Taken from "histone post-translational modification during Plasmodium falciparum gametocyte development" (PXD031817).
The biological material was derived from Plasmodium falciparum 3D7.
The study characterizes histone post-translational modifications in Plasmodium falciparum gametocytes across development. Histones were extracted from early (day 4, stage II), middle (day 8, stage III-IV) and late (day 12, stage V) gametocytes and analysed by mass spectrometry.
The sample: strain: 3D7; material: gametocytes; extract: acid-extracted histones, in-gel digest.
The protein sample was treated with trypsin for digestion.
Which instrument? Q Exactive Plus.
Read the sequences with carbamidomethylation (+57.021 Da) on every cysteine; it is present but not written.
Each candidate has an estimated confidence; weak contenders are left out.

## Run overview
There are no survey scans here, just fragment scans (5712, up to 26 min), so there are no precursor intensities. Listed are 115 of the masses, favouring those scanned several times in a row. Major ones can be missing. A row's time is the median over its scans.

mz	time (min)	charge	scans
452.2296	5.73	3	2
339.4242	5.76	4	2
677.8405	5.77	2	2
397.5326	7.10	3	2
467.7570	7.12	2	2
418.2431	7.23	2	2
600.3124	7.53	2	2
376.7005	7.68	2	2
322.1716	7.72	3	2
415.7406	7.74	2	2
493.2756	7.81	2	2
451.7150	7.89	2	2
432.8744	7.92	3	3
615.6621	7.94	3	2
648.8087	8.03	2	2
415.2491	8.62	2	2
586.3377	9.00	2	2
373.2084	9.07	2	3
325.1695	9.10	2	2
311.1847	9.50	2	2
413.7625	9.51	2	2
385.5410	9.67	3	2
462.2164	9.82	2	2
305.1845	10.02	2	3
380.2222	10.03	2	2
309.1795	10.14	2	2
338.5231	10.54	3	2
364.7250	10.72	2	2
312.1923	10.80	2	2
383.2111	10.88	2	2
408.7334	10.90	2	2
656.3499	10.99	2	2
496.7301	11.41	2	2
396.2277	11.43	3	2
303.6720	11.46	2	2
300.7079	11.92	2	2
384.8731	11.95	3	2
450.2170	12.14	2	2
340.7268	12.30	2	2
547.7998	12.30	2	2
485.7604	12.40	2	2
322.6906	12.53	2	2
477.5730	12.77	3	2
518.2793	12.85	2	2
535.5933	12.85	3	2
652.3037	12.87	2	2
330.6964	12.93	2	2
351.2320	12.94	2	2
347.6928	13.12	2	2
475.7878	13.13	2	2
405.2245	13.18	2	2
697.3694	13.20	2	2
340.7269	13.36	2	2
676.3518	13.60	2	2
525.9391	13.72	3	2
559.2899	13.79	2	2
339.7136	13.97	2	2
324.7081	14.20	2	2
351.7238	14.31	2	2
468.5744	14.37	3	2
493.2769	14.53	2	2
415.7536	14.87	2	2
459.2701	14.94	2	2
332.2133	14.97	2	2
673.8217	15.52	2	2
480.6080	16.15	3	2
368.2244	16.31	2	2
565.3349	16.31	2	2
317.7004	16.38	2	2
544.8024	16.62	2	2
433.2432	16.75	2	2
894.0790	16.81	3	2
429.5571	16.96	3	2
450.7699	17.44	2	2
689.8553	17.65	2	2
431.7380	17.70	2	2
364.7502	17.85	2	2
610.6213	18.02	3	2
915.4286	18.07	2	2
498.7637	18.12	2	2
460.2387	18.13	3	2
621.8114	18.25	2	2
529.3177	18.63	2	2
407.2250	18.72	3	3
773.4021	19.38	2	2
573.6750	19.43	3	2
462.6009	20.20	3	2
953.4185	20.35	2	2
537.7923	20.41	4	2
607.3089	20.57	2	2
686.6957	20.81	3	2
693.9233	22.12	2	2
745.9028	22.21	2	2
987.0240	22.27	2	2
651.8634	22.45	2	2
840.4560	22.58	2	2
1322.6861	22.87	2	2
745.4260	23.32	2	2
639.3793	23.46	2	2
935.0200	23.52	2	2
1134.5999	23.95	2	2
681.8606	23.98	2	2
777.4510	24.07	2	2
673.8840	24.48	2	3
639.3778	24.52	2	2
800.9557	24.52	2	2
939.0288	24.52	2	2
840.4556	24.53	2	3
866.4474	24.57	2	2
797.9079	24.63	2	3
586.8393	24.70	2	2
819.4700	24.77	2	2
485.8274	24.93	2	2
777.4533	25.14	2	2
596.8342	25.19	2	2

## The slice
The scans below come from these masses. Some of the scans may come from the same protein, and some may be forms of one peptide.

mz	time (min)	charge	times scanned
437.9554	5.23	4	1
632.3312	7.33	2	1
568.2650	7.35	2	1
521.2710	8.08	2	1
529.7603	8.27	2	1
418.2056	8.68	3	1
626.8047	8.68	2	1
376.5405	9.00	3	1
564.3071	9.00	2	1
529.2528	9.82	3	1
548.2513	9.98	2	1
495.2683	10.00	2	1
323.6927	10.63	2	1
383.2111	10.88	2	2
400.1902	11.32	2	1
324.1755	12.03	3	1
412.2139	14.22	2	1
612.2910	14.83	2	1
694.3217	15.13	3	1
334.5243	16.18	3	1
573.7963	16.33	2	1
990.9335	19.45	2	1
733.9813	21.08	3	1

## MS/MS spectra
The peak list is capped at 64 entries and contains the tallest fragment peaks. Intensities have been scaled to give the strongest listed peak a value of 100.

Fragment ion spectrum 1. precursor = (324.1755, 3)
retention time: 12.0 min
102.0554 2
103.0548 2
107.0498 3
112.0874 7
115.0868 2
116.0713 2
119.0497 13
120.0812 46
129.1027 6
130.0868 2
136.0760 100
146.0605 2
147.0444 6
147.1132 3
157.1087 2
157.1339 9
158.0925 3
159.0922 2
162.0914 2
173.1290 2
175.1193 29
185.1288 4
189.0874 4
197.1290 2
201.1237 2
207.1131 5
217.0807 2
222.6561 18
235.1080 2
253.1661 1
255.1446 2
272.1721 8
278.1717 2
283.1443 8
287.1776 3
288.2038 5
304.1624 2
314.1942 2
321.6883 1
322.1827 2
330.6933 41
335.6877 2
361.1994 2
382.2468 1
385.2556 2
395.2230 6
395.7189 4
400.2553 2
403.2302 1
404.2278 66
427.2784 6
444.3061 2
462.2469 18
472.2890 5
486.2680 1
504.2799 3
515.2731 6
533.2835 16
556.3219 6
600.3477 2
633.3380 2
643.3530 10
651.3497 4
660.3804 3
Possible identities:
* YFSELRR [0.99]
From: Parasitophorous vacuolar protein 1 (PF3D7_1129100, Q8II72)
Explained peaks:
immonium E	102.06
immonium R-NH3	112.09
immonium F	120.08
immonium Y	136.08
y1-H2O	157.11
y1-NH3	158.09
y1	175.12
int(SE-CO)	189.09
int(FS-CO)	207.11
int(SE)	217.08
y3++	222.66
int(FS)	235.11
y4-H2O++	278.17
a2	283.14
y4++	287.18
y2-NH3	314.19
y5-H2O++	321.69
y5-NH3++	322.18
y5++	330.69
y6-H2O++	395.22
y6-NH3++	395.72
y6++	404.23
y3-NH3	427.28
y3	444.31
int(SELR)	486.27
y4-NH3	556.32
y5-NH3	643.35
y5	660.38

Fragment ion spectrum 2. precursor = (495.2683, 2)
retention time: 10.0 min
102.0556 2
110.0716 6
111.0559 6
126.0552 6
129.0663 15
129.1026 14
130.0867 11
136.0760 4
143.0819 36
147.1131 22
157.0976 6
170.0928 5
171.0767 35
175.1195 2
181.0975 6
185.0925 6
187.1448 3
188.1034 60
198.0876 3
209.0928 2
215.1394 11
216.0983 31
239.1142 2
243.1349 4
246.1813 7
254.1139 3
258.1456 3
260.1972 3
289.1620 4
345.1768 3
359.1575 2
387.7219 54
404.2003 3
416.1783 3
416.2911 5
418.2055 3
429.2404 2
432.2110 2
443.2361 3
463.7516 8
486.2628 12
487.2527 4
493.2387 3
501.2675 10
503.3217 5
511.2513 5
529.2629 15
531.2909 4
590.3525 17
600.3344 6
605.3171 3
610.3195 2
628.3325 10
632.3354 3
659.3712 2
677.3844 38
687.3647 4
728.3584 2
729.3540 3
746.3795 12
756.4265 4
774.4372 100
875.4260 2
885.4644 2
Possible identities:
* NTPSSSGLVK [0.99]
From: 60S ribosomal protein L28 (PF3D7_1142500, Q8IHU0)
Explained peaks:
y1-H2O	129.10
y1-NH3	130.09
y1	147.11
int(PS-CO)	157.10
int(PS)	185.09
a2	188.10
b2-H2O	198.09
b2	216.10
y2	246.18
int(SGL)	258.15
int(SSGL)	345.18
int(PSSS)	359.16
y8++	387.72
int(PSSSG)	416.18
y4	416.29
y9-H2O++	429.24
prec-H2O++	486.26
y5	503.32
int(PSSSGL)	529.26
y6	590.35
y7-H2O	659.37
y7	677.38
y8-H2O	756.43
y8	774.44

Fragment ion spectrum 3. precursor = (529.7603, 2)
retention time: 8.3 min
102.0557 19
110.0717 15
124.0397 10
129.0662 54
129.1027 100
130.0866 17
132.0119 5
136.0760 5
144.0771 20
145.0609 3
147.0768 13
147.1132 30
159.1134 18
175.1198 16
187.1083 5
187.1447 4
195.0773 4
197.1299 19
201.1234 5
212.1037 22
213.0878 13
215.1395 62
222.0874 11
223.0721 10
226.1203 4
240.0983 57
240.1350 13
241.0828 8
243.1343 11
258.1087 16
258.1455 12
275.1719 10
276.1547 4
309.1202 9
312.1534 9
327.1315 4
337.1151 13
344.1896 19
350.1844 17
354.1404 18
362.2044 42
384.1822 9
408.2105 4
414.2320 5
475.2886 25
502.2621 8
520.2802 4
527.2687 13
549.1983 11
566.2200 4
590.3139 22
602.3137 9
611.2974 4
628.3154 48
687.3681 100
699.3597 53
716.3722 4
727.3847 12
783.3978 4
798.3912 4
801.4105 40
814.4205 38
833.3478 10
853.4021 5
Possible identities:
* EQNPDLSQK [0.99]
From: Parasitophorous vacuolar protein 1 (PF3D7_1129100, Q8II72)
Explained peaks:
a1	102.06
y1-H2O	129.10
y1-NH3	130.09
y1	147.11
b2-H2O	240.10
b2-NH3	241.08
b2	258.11
y2-NH3	258.15
y2	275.17
int(NPD)	327.13
y6++	344.19
b3-H2O	354.14
y3	362.20
y4	475.29
b5-H2O	566.22
y5	590.31
y6	687.37
y7-H2O	783.40
y7	801.41

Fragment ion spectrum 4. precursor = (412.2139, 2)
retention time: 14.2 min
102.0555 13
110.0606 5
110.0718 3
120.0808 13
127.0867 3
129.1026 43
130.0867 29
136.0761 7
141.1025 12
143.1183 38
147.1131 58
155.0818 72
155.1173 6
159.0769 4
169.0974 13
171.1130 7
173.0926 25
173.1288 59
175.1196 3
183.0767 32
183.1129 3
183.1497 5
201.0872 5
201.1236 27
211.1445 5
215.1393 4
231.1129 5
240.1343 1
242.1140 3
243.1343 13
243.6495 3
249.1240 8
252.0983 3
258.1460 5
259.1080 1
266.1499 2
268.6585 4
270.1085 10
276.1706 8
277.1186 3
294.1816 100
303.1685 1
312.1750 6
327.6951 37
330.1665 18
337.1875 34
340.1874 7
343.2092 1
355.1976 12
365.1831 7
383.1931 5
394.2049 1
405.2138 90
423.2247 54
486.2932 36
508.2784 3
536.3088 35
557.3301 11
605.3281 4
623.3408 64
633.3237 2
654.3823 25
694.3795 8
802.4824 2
Possible identities:
* EASLEFK [0.99]
From: Parasitophorous vacuolar protein 1 (PF3D7_1129100, Q8II72)
Explained peaks:
a1	102.06
immonium F	120.08
y1-H2O	129.10
y1-NH3	130.09
y1	147.11
int(AS)	159.08
a2	173.09
int(SL-CO)	173.13
b2-H2O	183.08
int(SL-H2O)	183.11
b2	201.09
int(SL)	201.12
int(LE-CO)	215.14
int(LE)	243.13
int(EF-CO)	249.12
int(EF-H2O)	259.11
y4++	268.66
b3-H2O	270.11
y2-H2O	276.17
int(EF)	277.12
y2	294.18
y5-H2O++	303.17
y5++	312.18
int(SLE)	330.17
b4-H2O	383.19
y3-H2O	405.21
y3	423.22
y4	536.31
y5-H2O	605.33
y5	623.34
y6	694.38

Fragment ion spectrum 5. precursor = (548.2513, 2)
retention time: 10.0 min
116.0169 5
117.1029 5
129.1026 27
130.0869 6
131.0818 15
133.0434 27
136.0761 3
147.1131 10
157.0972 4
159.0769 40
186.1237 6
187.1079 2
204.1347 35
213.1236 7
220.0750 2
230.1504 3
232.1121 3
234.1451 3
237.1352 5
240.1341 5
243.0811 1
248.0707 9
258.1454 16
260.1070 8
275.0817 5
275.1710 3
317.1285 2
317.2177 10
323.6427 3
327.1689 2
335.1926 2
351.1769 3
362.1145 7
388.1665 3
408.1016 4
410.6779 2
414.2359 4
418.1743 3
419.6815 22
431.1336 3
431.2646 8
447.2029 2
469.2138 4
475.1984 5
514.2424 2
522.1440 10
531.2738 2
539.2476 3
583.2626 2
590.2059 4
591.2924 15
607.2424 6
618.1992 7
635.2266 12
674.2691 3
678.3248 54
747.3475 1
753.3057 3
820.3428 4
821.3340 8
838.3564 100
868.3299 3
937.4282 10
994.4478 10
Possible identities:
* TGVCSCNIGK [0.99]
From: Ookinete surface protein P25 (PF3D7_1031000, Q7KQL2)
Explained peaks:
y1-H2O	129.10
y1-NH3	130.09
a2	131.08
immonium C(cam)	133.04
y1	147.11
int(GV)	157.10
b2	159.08
y2-H2O	186.12
y2-NH3	187.11
y2	204.13
int(CS-CO)	220.08
a3	230.15
int(VC-CO)	232.11
b3-H2O	240.13
int(CS)	248.07
b3	258.15
int(VC)	260.11
int(CN)	275.08
int(GVC)	317.13
y3	317.22
int(SCN)	362.11
int(CNI)	388.17
int(CSC)	408.10
y7-H2O++	410.68
y4-NH3	414.24
b4	418.17
y7++	419.68
y4	431.26
y8++	469.21
int(SCNI)	475.20
int(CSCN)	522.14
prec-H2O++	539.25
y5	591.29
y6	678.32
y7-H2O	820.34
y7-NH3	821.33
y7	838.36
y8	937.43
y9	994.45
Apparently also in the isolation window: VHNYCVDCEETSK [z=3] - y2 234.15, b2 237.14, y3 335.19, b3 351.18, b4 514.24, b5 674.27, y6 753.31

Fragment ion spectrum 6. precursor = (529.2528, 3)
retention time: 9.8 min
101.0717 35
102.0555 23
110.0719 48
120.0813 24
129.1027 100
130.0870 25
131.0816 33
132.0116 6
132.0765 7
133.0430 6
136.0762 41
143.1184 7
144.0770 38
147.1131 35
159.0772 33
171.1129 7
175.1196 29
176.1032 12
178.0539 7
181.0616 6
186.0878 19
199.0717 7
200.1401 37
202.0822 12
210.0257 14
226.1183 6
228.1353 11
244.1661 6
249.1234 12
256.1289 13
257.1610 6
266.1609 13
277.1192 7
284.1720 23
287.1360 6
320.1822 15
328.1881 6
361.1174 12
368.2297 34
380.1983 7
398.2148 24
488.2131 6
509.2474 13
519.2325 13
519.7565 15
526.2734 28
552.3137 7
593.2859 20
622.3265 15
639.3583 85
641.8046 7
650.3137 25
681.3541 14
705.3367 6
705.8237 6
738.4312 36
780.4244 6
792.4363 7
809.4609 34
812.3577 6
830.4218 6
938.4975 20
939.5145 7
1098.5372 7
Possible identities:
* TGQNSCEAVLQNHK [0.99]
From: Perforin-like protein 2 (PF3D7_1216700, Q8I5P0)
Explained peaks:
immonium Q	101.07
immonium E	102.06
immonium H	110.07
y1-H2O	129.10
y1-NH3	130.09
a2	131.08
immonium C(cam)	133.04
int(AV-CO)	143.12
y1	147.11
b2	159.08
int(AV)	171.11
int(GQ)	186.09
int(NS)	202.08
y2-H2O	266.16
y2	284.17
b3	287.14
y5++	320.18
int(CEA)	361.12
y3	398.21
b5	488.21
y4-NH3	509.25
y4	526.27
y10++	593.29
y5-NH3	622.33
y5	639.36
y11-NH3++	641.80
y11++	650.31
y12-H2O++	705.34
y12-NH3++	705.82
y6	738.43
y7-NH3	792.44
y7	809.46
y8	938.50
y9	1098.54

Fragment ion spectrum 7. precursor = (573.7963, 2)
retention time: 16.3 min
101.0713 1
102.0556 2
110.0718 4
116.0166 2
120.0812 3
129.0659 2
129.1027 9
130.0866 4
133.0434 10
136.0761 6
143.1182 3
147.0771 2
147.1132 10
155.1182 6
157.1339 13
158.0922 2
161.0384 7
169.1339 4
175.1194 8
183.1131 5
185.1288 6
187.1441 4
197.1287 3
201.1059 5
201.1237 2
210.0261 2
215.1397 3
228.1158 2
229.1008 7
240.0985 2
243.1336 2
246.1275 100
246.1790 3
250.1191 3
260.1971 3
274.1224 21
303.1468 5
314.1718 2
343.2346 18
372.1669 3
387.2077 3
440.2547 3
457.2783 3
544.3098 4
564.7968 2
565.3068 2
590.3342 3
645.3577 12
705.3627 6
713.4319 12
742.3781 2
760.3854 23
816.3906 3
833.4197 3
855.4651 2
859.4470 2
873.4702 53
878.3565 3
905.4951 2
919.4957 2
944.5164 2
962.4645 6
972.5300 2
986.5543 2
Possible identities:
* CILDTSNPVK [0.99]
From: Ookinete surface protein P25 (PF3D7_1031000, Q7KQL2)
Explained peaks:
y1-H2O	129.10
y1-NH3	130.09
a1	133.04
y1	147.11
int(PV-CO)	169.13
int(PV)	197.13
a2	246.13
y2	246.18
b2	274.12
y3	343.23
b3	387.21
y4-NH3	440.25
y4	457.28
y5	544.31
prec-H2O++	564.80
y6	645.36
y7-H2O	742.38
y7	760.39
y8-H2O	855.47
y8	873.47
y9	986.55

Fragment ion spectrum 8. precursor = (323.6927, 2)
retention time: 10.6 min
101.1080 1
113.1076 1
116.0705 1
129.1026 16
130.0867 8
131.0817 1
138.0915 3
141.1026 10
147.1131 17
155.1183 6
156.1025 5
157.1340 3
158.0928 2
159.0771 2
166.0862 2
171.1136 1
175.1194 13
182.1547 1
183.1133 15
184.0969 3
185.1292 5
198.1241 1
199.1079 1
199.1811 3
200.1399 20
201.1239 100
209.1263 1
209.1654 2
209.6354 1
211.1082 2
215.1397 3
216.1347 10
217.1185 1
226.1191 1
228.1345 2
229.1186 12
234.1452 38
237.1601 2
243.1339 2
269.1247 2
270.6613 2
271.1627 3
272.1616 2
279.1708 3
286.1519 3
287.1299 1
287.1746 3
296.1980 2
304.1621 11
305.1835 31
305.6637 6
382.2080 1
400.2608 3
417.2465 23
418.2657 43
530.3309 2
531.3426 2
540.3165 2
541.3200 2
Possible identities: unknown

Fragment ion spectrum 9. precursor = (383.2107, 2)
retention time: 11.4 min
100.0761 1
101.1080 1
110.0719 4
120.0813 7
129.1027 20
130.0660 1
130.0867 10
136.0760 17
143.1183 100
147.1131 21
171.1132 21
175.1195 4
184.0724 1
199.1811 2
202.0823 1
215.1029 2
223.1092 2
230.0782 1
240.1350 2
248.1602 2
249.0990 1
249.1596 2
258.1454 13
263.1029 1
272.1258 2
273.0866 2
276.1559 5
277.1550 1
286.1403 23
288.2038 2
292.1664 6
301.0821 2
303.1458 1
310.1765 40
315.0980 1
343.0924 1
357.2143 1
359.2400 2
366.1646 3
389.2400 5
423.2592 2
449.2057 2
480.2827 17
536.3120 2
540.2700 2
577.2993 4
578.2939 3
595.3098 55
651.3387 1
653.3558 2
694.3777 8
Possible identities:
* AVDGIYK [0.99]
From: Ookinete surface protein P25 (PF3D7_1031000, Q7KQL2)
Explained peaks:
immonium K	101.11
y1-H2O	129.10
y1-NH3	130.09
immonium Y	136.08
a2	143.12
y1	147.11
b2	171.11
int(VD)	215.10
int(IY-CO)	249.16
a3	258.15
int(VDG)	272.13
int(IY)	277.16
b3	286.14
y2-H2O	292.17
y2	310.18
y3	423.26
int(DGIY)	449.21
y4	480.28
y5-H2O	577.30
y5	595.31
y6	694.38

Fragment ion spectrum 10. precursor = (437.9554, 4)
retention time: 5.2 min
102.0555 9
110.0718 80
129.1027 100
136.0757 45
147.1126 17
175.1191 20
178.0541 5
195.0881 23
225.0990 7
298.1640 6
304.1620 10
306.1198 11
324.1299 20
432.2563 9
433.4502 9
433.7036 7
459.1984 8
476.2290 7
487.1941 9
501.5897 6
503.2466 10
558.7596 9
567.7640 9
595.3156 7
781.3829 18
Possible identities:
* HGEYKESHGEYKER [0.99]
From: RAVE complex protein Rav1 C-terminal domain-containing protein (PF3D7_0804500, A0A143ZZV5)
Explained peaks:
immonium E	102.06
immonium H	110.07
immonium Y	136.08
y1	175.12
b2	195.09
int(SH)	225.10
y4++	298.16
y2	304.16
b3-H2O	306.12
b3	324.13
y3	432.26
prec-H2O++++	433.45
prec-NH3++++	433.70
a4	459.20
b4	487.19
y8++	503.25
y9-H2O++	558.76
y9++	567.76
y4	595.32
y6	781.38

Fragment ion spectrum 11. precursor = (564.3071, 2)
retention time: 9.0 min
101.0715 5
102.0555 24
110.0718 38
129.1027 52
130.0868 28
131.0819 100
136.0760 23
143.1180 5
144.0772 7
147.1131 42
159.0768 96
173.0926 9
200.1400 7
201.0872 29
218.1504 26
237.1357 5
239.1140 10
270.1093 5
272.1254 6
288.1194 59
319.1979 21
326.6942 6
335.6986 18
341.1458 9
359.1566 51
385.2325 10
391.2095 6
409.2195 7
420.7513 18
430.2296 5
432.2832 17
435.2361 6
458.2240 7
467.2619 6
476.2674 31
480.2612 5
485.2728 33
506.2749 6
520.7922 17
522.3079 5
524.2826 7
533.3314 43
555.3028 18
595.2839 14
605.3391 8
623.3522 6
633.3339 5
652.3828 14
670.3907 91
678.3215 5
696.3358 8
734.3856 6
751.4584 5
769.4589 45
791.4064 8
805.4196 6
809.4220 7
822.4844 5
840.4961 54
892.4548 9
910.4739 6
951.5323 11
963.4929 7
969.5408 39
Possible identities:
* SAEAVHTLTAK [0.99]
From: Parasitophorous vacuolar protein 1 (PF3D7_1129100, Q8II72)
Explained peaks:
immonium E	102.06
immonium H	110.07
y1-H2O	129.10
y1-NH3	130.09
a2	131.08
y1	147.11
b2	159.08
int(TA)	173.09
y2-H2O	200.14
int(AE)	201.09
y2	218.15
int(VH)	237.14
int(HT)	239.11
b3-H2O	270.11
int(AEA)	272.13
b3	288.12
y3	319.20
y6-H2O++	326.69
y6++	335.70
b4-H2O	341.15
b4	359.16
y7++	385.23
int(AVHT)	409.22
y8++	420.75
a5	430.23
y4	432.28
b5	458.22
y9-H2O++	476.27
y9++	485.27
y10++	520.79
y5	533.33
prec-H2O++	555.30
b6	595.28
y6-H2O	652.38
y6	670.39
b7-H2O	678.32
b7	696.34
y7	769.46
b8-H2O	791.41
b8	809.42
y8-H2O	822.48
y8	840.50
b9-H2O	892.45
b9	910.47
y9-H2O	951.53
b10-H2O	963.49
y9	969.54

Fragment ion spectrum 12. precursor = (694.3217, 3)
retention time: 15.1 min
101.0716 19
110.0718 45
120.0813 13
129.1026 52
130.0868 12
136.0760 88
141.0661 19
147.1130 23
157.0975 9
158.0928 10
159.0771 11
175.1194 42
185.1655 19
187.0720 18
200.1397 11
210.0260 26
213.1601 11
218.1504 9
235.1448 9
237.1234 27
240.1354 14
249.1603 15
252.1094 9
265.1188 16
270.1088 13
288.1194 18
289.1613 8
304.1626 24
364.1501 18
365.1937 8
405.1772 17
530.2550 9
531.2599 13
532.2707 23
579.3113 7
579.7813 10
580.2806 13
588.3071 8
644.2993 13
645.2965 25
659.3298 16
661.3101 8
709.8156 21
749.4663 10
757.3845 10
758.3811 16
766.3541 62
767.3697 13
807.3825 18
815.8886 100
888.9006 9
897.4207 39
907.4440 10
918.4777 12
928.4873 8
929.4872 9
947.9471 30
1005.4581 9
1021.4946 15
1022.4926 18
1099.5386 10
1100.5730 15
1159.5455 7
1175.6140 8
Possible identities:
* ADTYVLERDENNEVEER [0.99]
From: U5 small nuclear ribonucleoprotein 40 kDa protein, putative (PF3D7_0822800, C0H4X1)
Explained peaks:
immonium Y	136.08
y1-NH3	158.09
a2	159.08
y1	175.12
int(VL-CO)	185.17
b2	187.07
int(VL)	213.16
int(TY-CO)	237.12
int(TY)	265.12
b3-H2O	270.11
b3	288.12
y2	304.16
y4	532.27
y10++	645.30
y5	661.31
y11++	709.82
y12++	766.35
y13-NH3++	807.38
y13++	815.89
y14-NH3++	888.90
y14++	897.42
y15++	947.95
y16++	1005.46

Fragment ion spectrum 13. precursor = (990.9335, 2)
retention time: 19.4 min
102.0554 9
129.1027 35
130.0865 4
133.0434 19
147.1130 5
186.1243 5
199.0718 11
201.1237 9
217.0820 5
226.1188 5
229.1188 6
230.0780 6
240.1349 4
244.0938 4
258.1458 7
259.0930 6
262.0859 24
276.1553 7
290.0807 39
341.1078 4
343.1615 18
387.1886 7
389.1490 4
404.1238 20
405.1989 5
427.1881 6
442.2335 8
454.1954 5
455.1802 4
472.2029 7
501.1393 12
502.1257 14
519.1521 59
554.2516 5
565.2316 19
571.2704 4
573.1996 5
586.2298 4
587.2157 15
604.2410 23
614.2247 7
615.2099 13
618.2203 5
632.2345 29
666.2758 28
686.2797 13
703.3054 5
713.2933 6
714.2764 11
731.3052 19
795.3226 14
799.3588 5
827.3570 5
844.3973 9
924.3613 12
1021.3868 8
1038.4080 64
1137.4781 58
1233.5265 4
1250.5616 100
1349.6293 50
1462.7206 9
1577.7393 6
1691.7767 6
Possible identities:
* CENDLVLVNEETCEEK [0.99]
From: Ookinete surface protein P25 (PF3D7_1031000, Q7KQL2)
Explained peaks:
immonium E	102.06
y1-H2O	129.10
y1-NH3	130.09
a1	133.04
y1	147.11
int(DL-CO)	201.12
int(DL)	229.12
int(ND)	230.08
int(EN)	244.09
y2-H2O	258.15
int(EE)	259.09
a2	262.09
y2	276.16
b2	290.08
int(NDL)	343.16
y3-H2O	387.19
b3	404.12
y3	405.20
int(NDLV)	442.23
int(ENDL)	472.20
b4-H2O	501.14
b4-NH3	502.13
b4	519.15
y4	565.23
a5	604.24
b5-H2O	614.22
b5-NH3	615.21
b5	632.23
y5	666.28
a6	703.31
b6-H2O	713.29
b6-NH3	714.28
b6	731.31
y6	795.32
b7-NH3	827.36
b7	844.40
y7	924.36
y8-NH3	1021.39
y8	1038.41
y9	1137.48
y10-NH3	1233.53
y10	1250.56
y11	1349.63
y12	1462.72
y13	1577.74
y14	1691.78

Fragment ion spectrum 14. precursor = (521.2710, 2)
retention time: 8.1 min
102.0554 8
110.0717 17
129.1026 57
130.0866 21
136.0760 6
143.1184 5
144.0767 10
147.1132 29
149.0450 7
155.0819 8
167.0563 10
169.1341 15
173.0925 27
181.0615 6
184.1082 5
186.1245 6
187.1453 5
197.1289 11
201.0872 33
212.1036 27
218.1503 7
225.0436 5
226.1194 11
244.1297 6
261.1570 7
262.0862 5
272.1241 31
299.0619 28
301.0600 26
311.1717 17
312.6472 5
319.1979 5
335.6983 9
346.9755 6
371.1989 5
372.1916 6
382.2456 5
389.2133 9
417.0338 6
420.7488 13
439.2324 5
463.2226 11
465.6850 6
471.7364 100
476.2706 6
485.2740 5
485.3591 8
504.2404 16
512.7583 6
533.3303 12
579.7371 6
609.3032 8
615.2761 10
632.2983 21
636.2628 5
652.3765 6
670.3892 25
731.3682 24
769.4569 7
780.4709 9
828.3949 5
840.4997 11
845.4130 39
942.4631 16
Possible identities:
* VPNVQDQNK [0.99]
From: Ookinete surface protein P25 (PF3D7_1031000, Q7KQL2)
Explained peaks:
y1-H2O	129.10
y1-NH3	130.09
y1	147.11
a2	169.13
int(PN-CO)	184.11
b2	197.13
int(PN)	212.10
y2-NH3	244.13
y2	261.16
b3	311.17
y3-NH3	372.19
y3	389.21
int(PNVQ)	439.23
y8-NH3++	463.22
y8++	471.74
y4	504.24
prec-NH3++	512.76
y5-NH3	615.28
y5	632.30
y6	731.37
y7-NH3	828.39
y7	845.41
y8	942.46

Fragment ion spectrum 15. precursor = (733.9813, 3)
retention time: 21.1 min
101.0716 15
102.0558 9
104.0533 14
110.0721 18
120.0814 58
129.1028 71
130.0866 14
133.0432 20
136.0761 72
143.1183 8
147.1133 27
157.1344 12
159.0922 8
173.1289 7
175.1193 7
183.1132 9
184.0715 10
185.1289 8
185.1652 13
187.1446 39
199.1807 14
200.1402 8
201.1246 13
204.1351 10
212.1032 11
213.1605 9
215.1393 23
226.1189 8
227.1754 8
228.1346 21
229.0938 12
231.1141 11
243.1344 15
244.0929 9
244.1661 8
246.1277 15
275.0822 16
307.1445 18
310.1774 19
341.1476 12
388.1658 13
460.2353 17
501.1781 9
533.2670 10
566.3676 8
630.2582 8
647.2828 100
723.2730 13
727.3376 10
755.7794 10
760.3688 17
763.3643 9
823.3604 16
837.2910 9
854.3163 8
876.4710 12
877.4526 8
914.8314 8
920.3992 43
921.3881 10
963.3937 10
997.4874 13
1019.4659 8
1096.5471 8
Possible identities:
* CNLGYDMVNNVCIPNECK [0.99]
From: Ookinete surface protein P25 (PF3D7_1031000, Q7KQL2)
Explained peaks:
immonium E	102.06
immonium M	104.05
y1-H2O	129.10
y1-NH3	130.09
a1	133.04
immonium Y	136.08
y1	147.11
b2	275.08
y2	307.14
int(PNE)	341.15
b3	388.17
int(PNEC)	501.18
y5-NH3	630.26
y5	647.28
b6	723.27
y6	760.37
b7-NH3	837.29
b7	854.32
y7	920.40
y8	1019.47

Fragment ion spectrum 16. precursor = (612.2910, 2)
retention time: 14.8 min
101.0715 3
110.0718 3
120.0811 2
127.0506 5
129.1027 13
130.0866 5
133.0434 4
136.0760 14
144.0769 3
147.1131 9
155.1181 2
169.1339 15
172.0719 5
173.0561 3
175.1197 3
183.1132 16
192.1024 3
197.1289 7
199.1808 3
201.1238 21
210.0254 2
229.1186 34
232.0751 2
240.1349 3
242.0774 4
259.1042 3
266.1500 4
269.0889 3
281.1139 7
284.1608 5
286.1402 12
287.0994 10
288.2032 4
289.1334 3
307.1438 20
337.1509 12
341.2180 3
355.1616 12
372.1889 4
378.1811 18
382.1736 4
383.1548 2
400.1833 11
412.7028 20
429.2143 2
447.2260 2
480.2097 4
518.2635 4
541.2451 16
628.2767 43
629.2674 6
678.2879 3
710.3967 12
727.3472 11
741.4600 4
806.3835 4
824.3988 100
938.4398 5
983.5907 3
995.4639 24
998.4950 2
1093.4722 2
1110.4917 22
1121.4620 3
Possible identities:
* IDGNPVSYACK [0.99]
From: Ookinete surface protein P25 (PF3D7_1031000, Q7KQL2)
Explained peaks:
y1-H2O	129.10
y1-NH3	130.09
immonium C(cam)	133.04
immonium Y	136.08
int(GN-CO)	144.08
y1	147.11
int(PV-CO)	169.13
int(GN)	172.07
int(DG)	173.06
int(PV)	197.13
a2	201.12
b2	229.12
int(AC)	232.08
int(PVS-H2O)	266.15
int(PVS)	284.16
b3	286.14
int(DGN)	287.10
y2-H2O	289.13
y2	307.14
a4	372.19
y3	378.18
b4-H2O	382.17
b4-NH3	383.15
b4	400.18
y7++	412.70
int(PVSY)	447.23
b5-NH3	480.21
int(PVSYA)	518.26
y4	541.25
y5	628.28
int(PVSYAC)	678.29
y6	727.35
y7-H2O	806.38
y7	824.40
y8	938.44
y9	995.46
y10-NH3	1093.47
y10	1110.49

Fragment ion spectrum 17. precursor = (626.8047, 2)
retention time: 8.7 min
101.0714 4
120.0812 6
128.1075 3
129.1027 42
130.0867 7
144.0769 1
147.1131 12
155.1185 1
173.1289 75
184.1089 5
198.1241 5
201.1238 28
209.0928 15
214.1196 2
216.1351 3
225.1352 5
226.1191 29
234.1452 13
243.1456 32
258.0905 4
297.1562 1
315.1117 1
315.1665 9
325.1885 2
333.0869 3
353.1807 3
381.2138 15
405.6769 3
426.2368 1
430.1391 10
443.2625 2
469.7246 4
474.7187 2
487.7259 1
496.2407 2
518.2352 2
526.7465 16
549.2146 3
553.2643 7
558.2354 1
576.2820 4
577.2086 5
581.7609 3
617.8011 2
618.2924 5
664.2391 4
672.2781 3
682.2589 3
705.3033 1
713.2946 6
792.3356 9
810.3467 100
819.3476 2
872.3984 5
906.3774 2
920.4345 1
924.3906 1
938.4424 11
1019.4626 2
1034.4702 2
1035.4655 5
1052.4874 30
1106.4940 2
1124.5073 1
Possible identities:
* TVNKPCGDFSK [0.99]
From: Ookinete surface protein P25 (PF3D7_1031000, Q7KQL2)
Explained peaks:
immonium F	120.08
y1-H2O	129.10
y1-NH3	130.09
y1	147.11
a2	173.13
b2	201.12
int(VN)	214.12
y2-H2O	216.14
y2	234.15
int(NK)	243.15
int(PC)	258.09
b3-H2O	297.16
int(PCG)	315.11
b3	315.17
int(CGD)	333.09
y3	381.21
y7++	405.68
b4-NH3	426.24
int(PCGD)	430.14
b4	443.26
y8++	469.72
y4	496.24
y9-NH3++	518.24
y9++	526.75
y5	553.26
y10++	576.28
int(PCGDF)	577.21
prec-H2O++	617.80
prec-NH3++	618.29
int(PCGDFS)	664.24
y6	713.29
y7-H2O	792.34
y7	810.35
b8	872.40
y8-H2O	920.43
y8	938.44
b9	1019.46
y9-H2O	1034.47
y9-NH3	1035.47
y9	1052.49
b10	1106.49

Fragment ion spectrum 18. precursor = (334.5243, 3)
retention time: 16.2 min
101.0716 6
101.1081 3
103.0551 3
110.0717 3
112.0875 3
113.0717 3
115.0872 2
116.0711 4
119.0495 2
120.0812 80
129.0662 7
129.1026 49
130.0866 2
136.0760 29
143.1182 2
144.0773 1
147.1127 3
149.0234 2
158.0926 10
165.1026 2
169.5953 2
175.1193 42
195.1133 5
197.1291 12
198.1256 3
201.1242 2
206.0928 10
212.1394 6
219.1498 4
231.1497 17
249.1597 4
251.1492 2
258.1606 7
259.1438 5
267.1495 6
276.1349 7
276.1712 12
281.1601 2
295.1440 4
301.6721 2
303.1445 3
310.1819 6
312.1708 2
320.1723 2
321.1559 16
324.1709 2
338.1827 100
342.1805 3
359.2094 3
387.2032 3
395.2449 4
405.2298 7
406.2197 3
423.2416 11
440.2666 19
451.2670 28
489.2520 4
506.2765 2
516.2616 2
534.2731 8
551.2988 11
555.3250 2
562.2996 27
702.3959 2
Possible identities:
* KFFQIYR [0.99]
From: Parasitophorous vacuolar protein 1 (PF3D7_1129100, Q8II72)
Explained peaks:
immonium Q	101.07
a1	101.11
immonium R-NH3	112.09
immonium F	120.08
immonium Y	136.08
y1-NH3	158.09
y2++	169.60
y1	175.12
b2-H2O	258.16
b2-NH3	259.14
b4-H2O++	267.15
int(FQ)	276.13
b2	276.17
int(FF)	295.14
y2-H2O	320.17
y2-NH3	321.16
y2	338.18
a3	395.24
b3-H2O	405.23
b3	423.24
y3	451.27
b4-NH3	534.27
b4	551.30
y4-NH3	562.30

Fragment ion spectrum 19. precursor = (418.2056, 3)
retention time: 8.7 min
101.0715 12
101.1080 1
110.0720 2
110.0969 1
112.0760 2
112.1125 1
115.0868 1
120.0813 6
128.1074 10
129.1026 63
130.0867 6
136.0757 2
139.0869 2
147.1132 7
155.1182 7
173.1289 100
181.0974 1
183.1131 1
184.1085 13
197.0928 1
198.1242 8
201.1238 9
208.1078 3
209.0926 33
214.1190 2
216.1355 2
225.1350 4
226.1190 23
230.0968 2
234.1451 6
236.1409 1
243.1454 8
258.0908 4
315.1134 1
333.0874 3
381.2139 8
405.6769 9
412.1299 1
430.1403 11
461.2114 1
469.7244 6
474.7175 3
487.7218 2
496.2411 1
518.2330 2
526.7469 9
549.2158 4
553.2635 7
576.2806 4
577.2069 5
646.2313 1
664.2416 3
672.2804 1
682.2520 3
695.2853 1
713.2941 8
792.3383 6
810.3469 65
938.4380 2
The same neutral mass as scan 17, in a different charge state and at about the same time. Recurring here: scan 17's y5, y6, y7, y7++, y8, y8++, y9++ and y10++.
Possible identities:
* TVNKPCGDFSK [0.99]
From: Ookinete surface protein P25 (PF3D7_1031000, Q7KQL2)
Explained peaks:
immonium K	101.11
immonium F	120.08
y1-H2O	129.10
y1-NH3	130.09
y1	147.11
a2	173.13
b2-H2O	183.11
b2	201.12
int(VN)	214.12
y2-H2O	216.14
int(PC-CO)	230.10
y2	234.15
int(NK)	243.15
int(PC)	258.09
int(PCG)	315.11
int(CGD)	333.09
y3	381.21
y7++	405.68
int(PCGD)	430.14
y8-NH3++	461.21
y8++	469.72
y4	496.24
y9-NH3++	518.23
y9++	526.75
y5	553.26
y10++	576.28
int(PCGDF)	577.21
int(PCGDFS)	664.24
y6-H2O	695.29
y6	713.29
y7-H2O	792.34
y7	810.35
y8	938.44

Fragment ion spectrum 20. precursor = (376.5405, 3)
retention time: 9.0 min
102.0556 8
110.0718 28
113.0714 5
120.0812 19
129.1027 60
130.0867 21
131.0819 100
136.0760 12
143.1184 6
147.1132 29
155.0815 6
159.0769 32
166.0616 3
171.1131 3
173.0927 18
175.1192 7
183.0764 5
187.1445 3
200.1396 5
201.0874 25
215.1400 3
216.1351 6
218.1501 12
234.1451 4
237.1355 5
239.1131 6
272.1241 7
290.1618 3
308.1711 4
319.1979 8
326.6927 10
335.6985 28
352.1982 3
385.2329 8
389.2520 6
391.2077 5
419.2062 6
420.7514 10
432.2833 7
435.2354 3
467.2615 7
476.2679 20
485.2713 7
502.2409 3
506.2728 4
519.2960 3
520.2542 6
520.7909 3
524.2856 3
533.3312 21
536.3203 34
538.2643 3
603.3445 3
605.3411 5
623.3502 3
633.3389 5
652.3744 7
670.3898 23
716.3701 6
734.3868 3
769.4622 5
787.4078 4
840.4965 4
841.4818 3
The same neutral mass as scan 11, at another charge and at about the same time. The peaks in common include scan 11's y6, y6++, y7, y7++, y8, y8++, y9++ and y10++.
Possible identities:
* SAEAVHTLTAK [0.99]
From: Parasitophorous vacuolar protein 1 (PF3D7_1129100, Q8II72)
Explained peaks:
immonium E	102.06
immonium H	110.07
y1-H2O	129.10
y1-NH3	130.09
a2	131.08
int(AV-CO)	143.12
y1	147.11
int(TA-H2O)	155.08
b2	159.08
int(AV)	171.11
int(TA)	173.09
int(AE-H2O)	183.08
int(TL-CO)	187.14
y2-H2O	200.14
int(AE)	201.09
int(TL)	215.14
y2	218.15
int(VH)	237.14
int(HT)	239.11
int(AEA)	272.12
int(AVH)	308.17
y3	319.20
y6-H2O++	326.69
y6++	335.70
int(HTL)	352.20
y7++	385.23
y8++	420.75
y4	432.28
y9-H2O++	476.27
y9++	485.27
y10++	520.79
y5	533.33
y6-H2O	652.37
y6	670.39
y7	769.46
y8	840.50

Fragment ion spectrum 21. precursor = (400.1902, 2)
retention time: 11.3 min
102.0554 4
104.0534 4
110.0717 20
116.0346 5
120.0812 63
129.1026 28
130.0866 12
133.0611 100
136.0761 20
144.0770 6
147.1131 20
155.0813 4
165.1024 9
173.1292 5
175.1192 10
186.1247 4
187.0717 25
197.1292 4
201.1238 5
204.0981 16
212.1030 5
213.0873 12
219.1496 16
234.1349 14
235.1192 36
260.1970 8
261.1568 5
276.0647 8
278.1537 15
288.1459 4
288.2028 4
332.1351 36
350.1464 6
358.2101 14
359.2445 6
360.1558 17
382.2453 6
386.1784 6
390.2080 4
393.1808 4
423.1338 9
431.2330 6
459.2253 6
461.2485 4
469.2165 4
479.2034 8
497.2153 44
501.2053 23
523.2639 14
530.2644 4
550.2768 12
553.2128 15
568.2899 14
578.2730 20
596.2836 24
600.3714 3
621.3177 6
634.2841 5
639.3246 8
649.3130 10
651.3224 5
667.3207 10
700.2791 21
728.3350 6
Possible identities:
* HPDFVAN [0.85]
From: Endonuclease ALBA3 (ALBA3, Q8IJX8)
Explained peaks:
immonium H	110.07
y1-NH3	116.03
immonium F	120.08
y1	133.06
y2-NH3	187.07
y2	204.10
int(PD)	213.09
b2	235.12
b3-H2O	332.14
b3	350.15
int(PDF)	360.16
int(PDFV)	459.23
a4	469.22
b4-H2O	479.20
b4	497.22
int(PDFVA)	530.26
a5	568.29
b5-H2O	578.27
b5	596.28
a6	639.32
b6-H2O	649.31
b6	667.32

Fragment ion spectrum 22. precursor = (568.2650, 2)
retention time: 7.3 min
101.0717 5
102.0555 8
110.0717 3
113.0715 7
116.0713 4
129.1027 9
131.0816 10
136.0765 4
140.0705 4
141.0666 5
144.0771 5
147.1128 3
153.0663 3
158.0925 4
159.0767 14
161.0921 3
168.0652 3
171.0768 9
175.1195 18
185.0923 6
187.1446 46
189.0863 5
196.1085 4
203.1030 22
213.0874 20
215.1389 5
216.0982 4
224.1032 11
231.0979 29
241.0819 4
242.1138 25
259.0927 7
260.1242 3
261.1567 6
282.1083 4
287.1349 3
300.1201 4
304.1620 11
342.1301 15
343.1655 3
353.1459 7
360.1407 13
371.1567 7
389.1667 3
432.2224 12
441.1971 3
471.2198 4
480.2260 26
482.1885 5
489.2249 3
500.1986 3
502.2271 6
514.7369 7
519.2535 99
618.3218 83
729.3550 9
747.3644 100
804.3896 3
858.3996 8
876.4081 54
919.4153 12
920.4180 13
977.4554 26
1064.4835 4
Possible identities:
* ASTEEVSQER [0.99]
From: Endonuclease ALBA3 (ALBA3, Q8IJX8)
Explained peaks:
immonium Q	101.07
immonium E	102.06
a2	131.08
b2-H2O	141.07
y1-NH3	158.09
b2	159.08
int(ST-CO)	161.09
int(ST-H2O)	171.08
y1	175.12
int(ST)	189.09
int(TE-CO)	203.10
int(TE-H2O)	213.09
int(SQ)	216.10
int(TE)	231.10
int(EE-H2O)	241.08
b3-H2O	242.11
int(EE)	259.09
b3	260.12
y2-NH3	287.13
y2	304.16
int(TEE-H2O)	342.13
int(TEE)	360.14
b4-H2O	371.16
b4	389.17
y3	432.22
y8-H2O++	480.23
b5-H2O	500.20
y4-NH3	502.23
y4	519.25
y5	618.32
y6-H2O	729.36
y6	747.36
y7-H2O	858.40
y7	876.41
y8	977.46
y9	1064.48

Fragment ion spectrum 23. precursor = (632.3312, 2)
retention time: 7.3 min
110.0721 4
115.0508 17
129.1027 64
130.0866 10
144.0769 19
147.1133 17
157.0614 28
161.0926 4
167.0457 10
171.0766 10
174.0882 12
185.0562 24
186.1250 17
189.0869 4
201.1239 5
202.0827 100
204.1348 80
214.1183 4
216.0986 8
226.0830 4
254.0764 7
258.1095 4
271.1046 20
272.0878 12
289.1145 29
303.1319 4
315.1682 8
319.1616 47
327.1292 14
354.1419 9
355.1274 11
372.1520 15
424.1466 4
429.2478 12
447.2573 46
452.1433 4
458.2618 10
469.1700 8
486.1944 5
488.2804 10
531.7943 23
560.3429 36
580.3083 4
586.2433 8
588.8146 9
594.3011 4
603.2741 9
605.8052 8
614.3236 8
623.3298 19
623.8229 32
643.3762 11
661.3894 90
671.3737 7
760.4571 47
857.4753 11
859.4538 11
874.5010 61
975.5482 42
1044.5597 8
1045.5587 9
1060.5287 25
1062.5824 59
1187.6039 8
Possible identities:
* SNSTNVTLKDGK [0.99]
From: 60S ribosomal protein L28 (PF3D7_1142500, Q8IHU0)
Explained peaks:
y1-H2O	129.10
y1-NH3	130.09
y1	147.11
int(ST-CO)	161.09
int(ST-H2O)	171.08
a2	174.09
b2-NH3	185.06
y2-H2O	186.13
int(ST)	189.09
int(VT)	201.12
b2	202.08
y2	204.13
int(NV)	214.12
int(TN)	216.10
b3-H2O	271.10
b3-NH3	272.09
b3	289.11
int(NST)	303.13
int(TNV)	315.17
y3	319.16
b4-H2O	372.15
y4-H2O	429.25
y4	447.26
int(TLKD)	458.26
b5-H2O	486.19
y9++	488.28
y10++	531.79
y5	560.34
y11-NH3++	580.31
b6-NH3	586.24
y11++	588.81
b6	603.27
prec-H2O++	623.33
prec-NH3++	623.82
y6-H2O	643.38
y6	661.39
y7	760.46
y8-NH3	857.48
y8	874.50
y9	975.55
y10-NH3	1045.56
b10	1060.53
y10	1062.58

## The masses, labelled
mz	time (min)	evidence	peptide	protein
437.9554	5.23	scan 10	HGEYKESHGEYKER	RAVE complex protein Rav1 C-terminal domain-containing protein (A0A143ZZV5)
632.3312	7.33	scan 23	SNSTNVTLKDGK	60S ribosomal protein L28 (Q8IHU0)
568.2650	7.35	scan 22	ASTEEVSQER	ALBA3
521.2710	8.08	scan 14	VPNVQDQNK	Ookinete surface protein P25 (Q7KQL2)
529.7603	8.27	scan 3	EQNPDLSQK	Parasitophorous vacuolar protein 1 (Q8II72)
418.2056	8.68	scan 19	TVNKPCGDFSK	Ookinete surface protein P25 (Q7KQL2)
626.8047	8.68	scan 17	TVNKPCGDFSK	Ookinete surface protein P25 (Q7KQL2)
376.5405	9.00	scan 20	SAEAVHTLTAK	Parasitophorous vacuolar protein 1 (Q8II72)
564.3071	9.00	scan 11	SAEAVHTLTAK	Parasitophorous vacuolar protein 1 (Q8II72)
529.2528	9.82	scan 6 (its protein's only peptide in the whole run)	TGQNSCEAVLQNHK	Perforin-like protein 2 (Q8I5P0) (rests on one peptide)
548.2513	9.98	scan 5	TGVCSCNIGK	Ookinete surface protein P25 (Q7KQL2)
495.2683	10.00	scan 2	NTPSSSGLVK	60S ribosomal protein L28 (Q8IHU0)
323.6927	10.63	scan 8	not assigned	-
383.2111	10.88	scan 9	AVDGIYK	Ookinete surface protein P25 (Q7KQL2)
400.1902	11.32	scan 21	HPDFVAN	ALBA3
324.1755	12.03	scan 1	YFSELRR	Parasitophorous vacuolar protein 1 (Q8II72)
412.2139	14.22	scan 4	EASLEFK	Parasitophorous vacuolar protein 1 (Q8II72)
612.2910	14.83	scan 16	IDGNPVSYACK	Ookinete surface protein P25 (Q7KQL2)
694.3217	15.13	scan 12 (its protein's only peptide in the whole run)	ADTYVLERDENNEVEER	U5 small nuclear ribonucleoprotein 40 kDa protein, putative (C0H4X1) (rests on one peptide)
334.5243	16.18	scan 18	KFFQIYR	Parasitophorous vacuolar protein 1 (Q8II72)
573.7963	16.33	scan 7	CILDTSNPVK	Ookinete surface protein P25 (Q7KQL2)
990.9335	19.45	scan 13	CENDLVLVNEETCEEK	Ookinete surface protein P25 (Q7KQL2)
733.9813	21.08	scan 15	CNLGYDMVNNVCIPNECK	Ookinete surface protein P25 (Q7KQL2)

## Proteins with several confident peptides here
- Scans 1, 3, 4, 11, 18 and 20: 5 peptides of Parasitophorous vacuolar protein 1 (PF3D7_1129100, Q8II72). These scans cover residues 28-38, 106-112, 143-156 and 196-204 of its 452 residues.
- Scans 2 and 23: 2 peptides of 60S ribosomal protein L28 (PF3D7_1142500, Q8IHU0). These scans cover residues 42-63 of its 127 residues.
- Scans 5, 7, 9, 13, 14, 15, 16, 17 and 19: 8 peptides of Ookinete surface protein P25 (PF3D7_1031000, Q7KQL2). These scans cover residues 46-61, 69-79, 83-111, 120-148 and 170-176 of its 217 residues.
- Scans 21 and 22: 2 peptides of Endonuclease ALBA3 (ALBA3, Q8IJX8). These scans cover residues 2-11 and 101-107 of its 107 residues.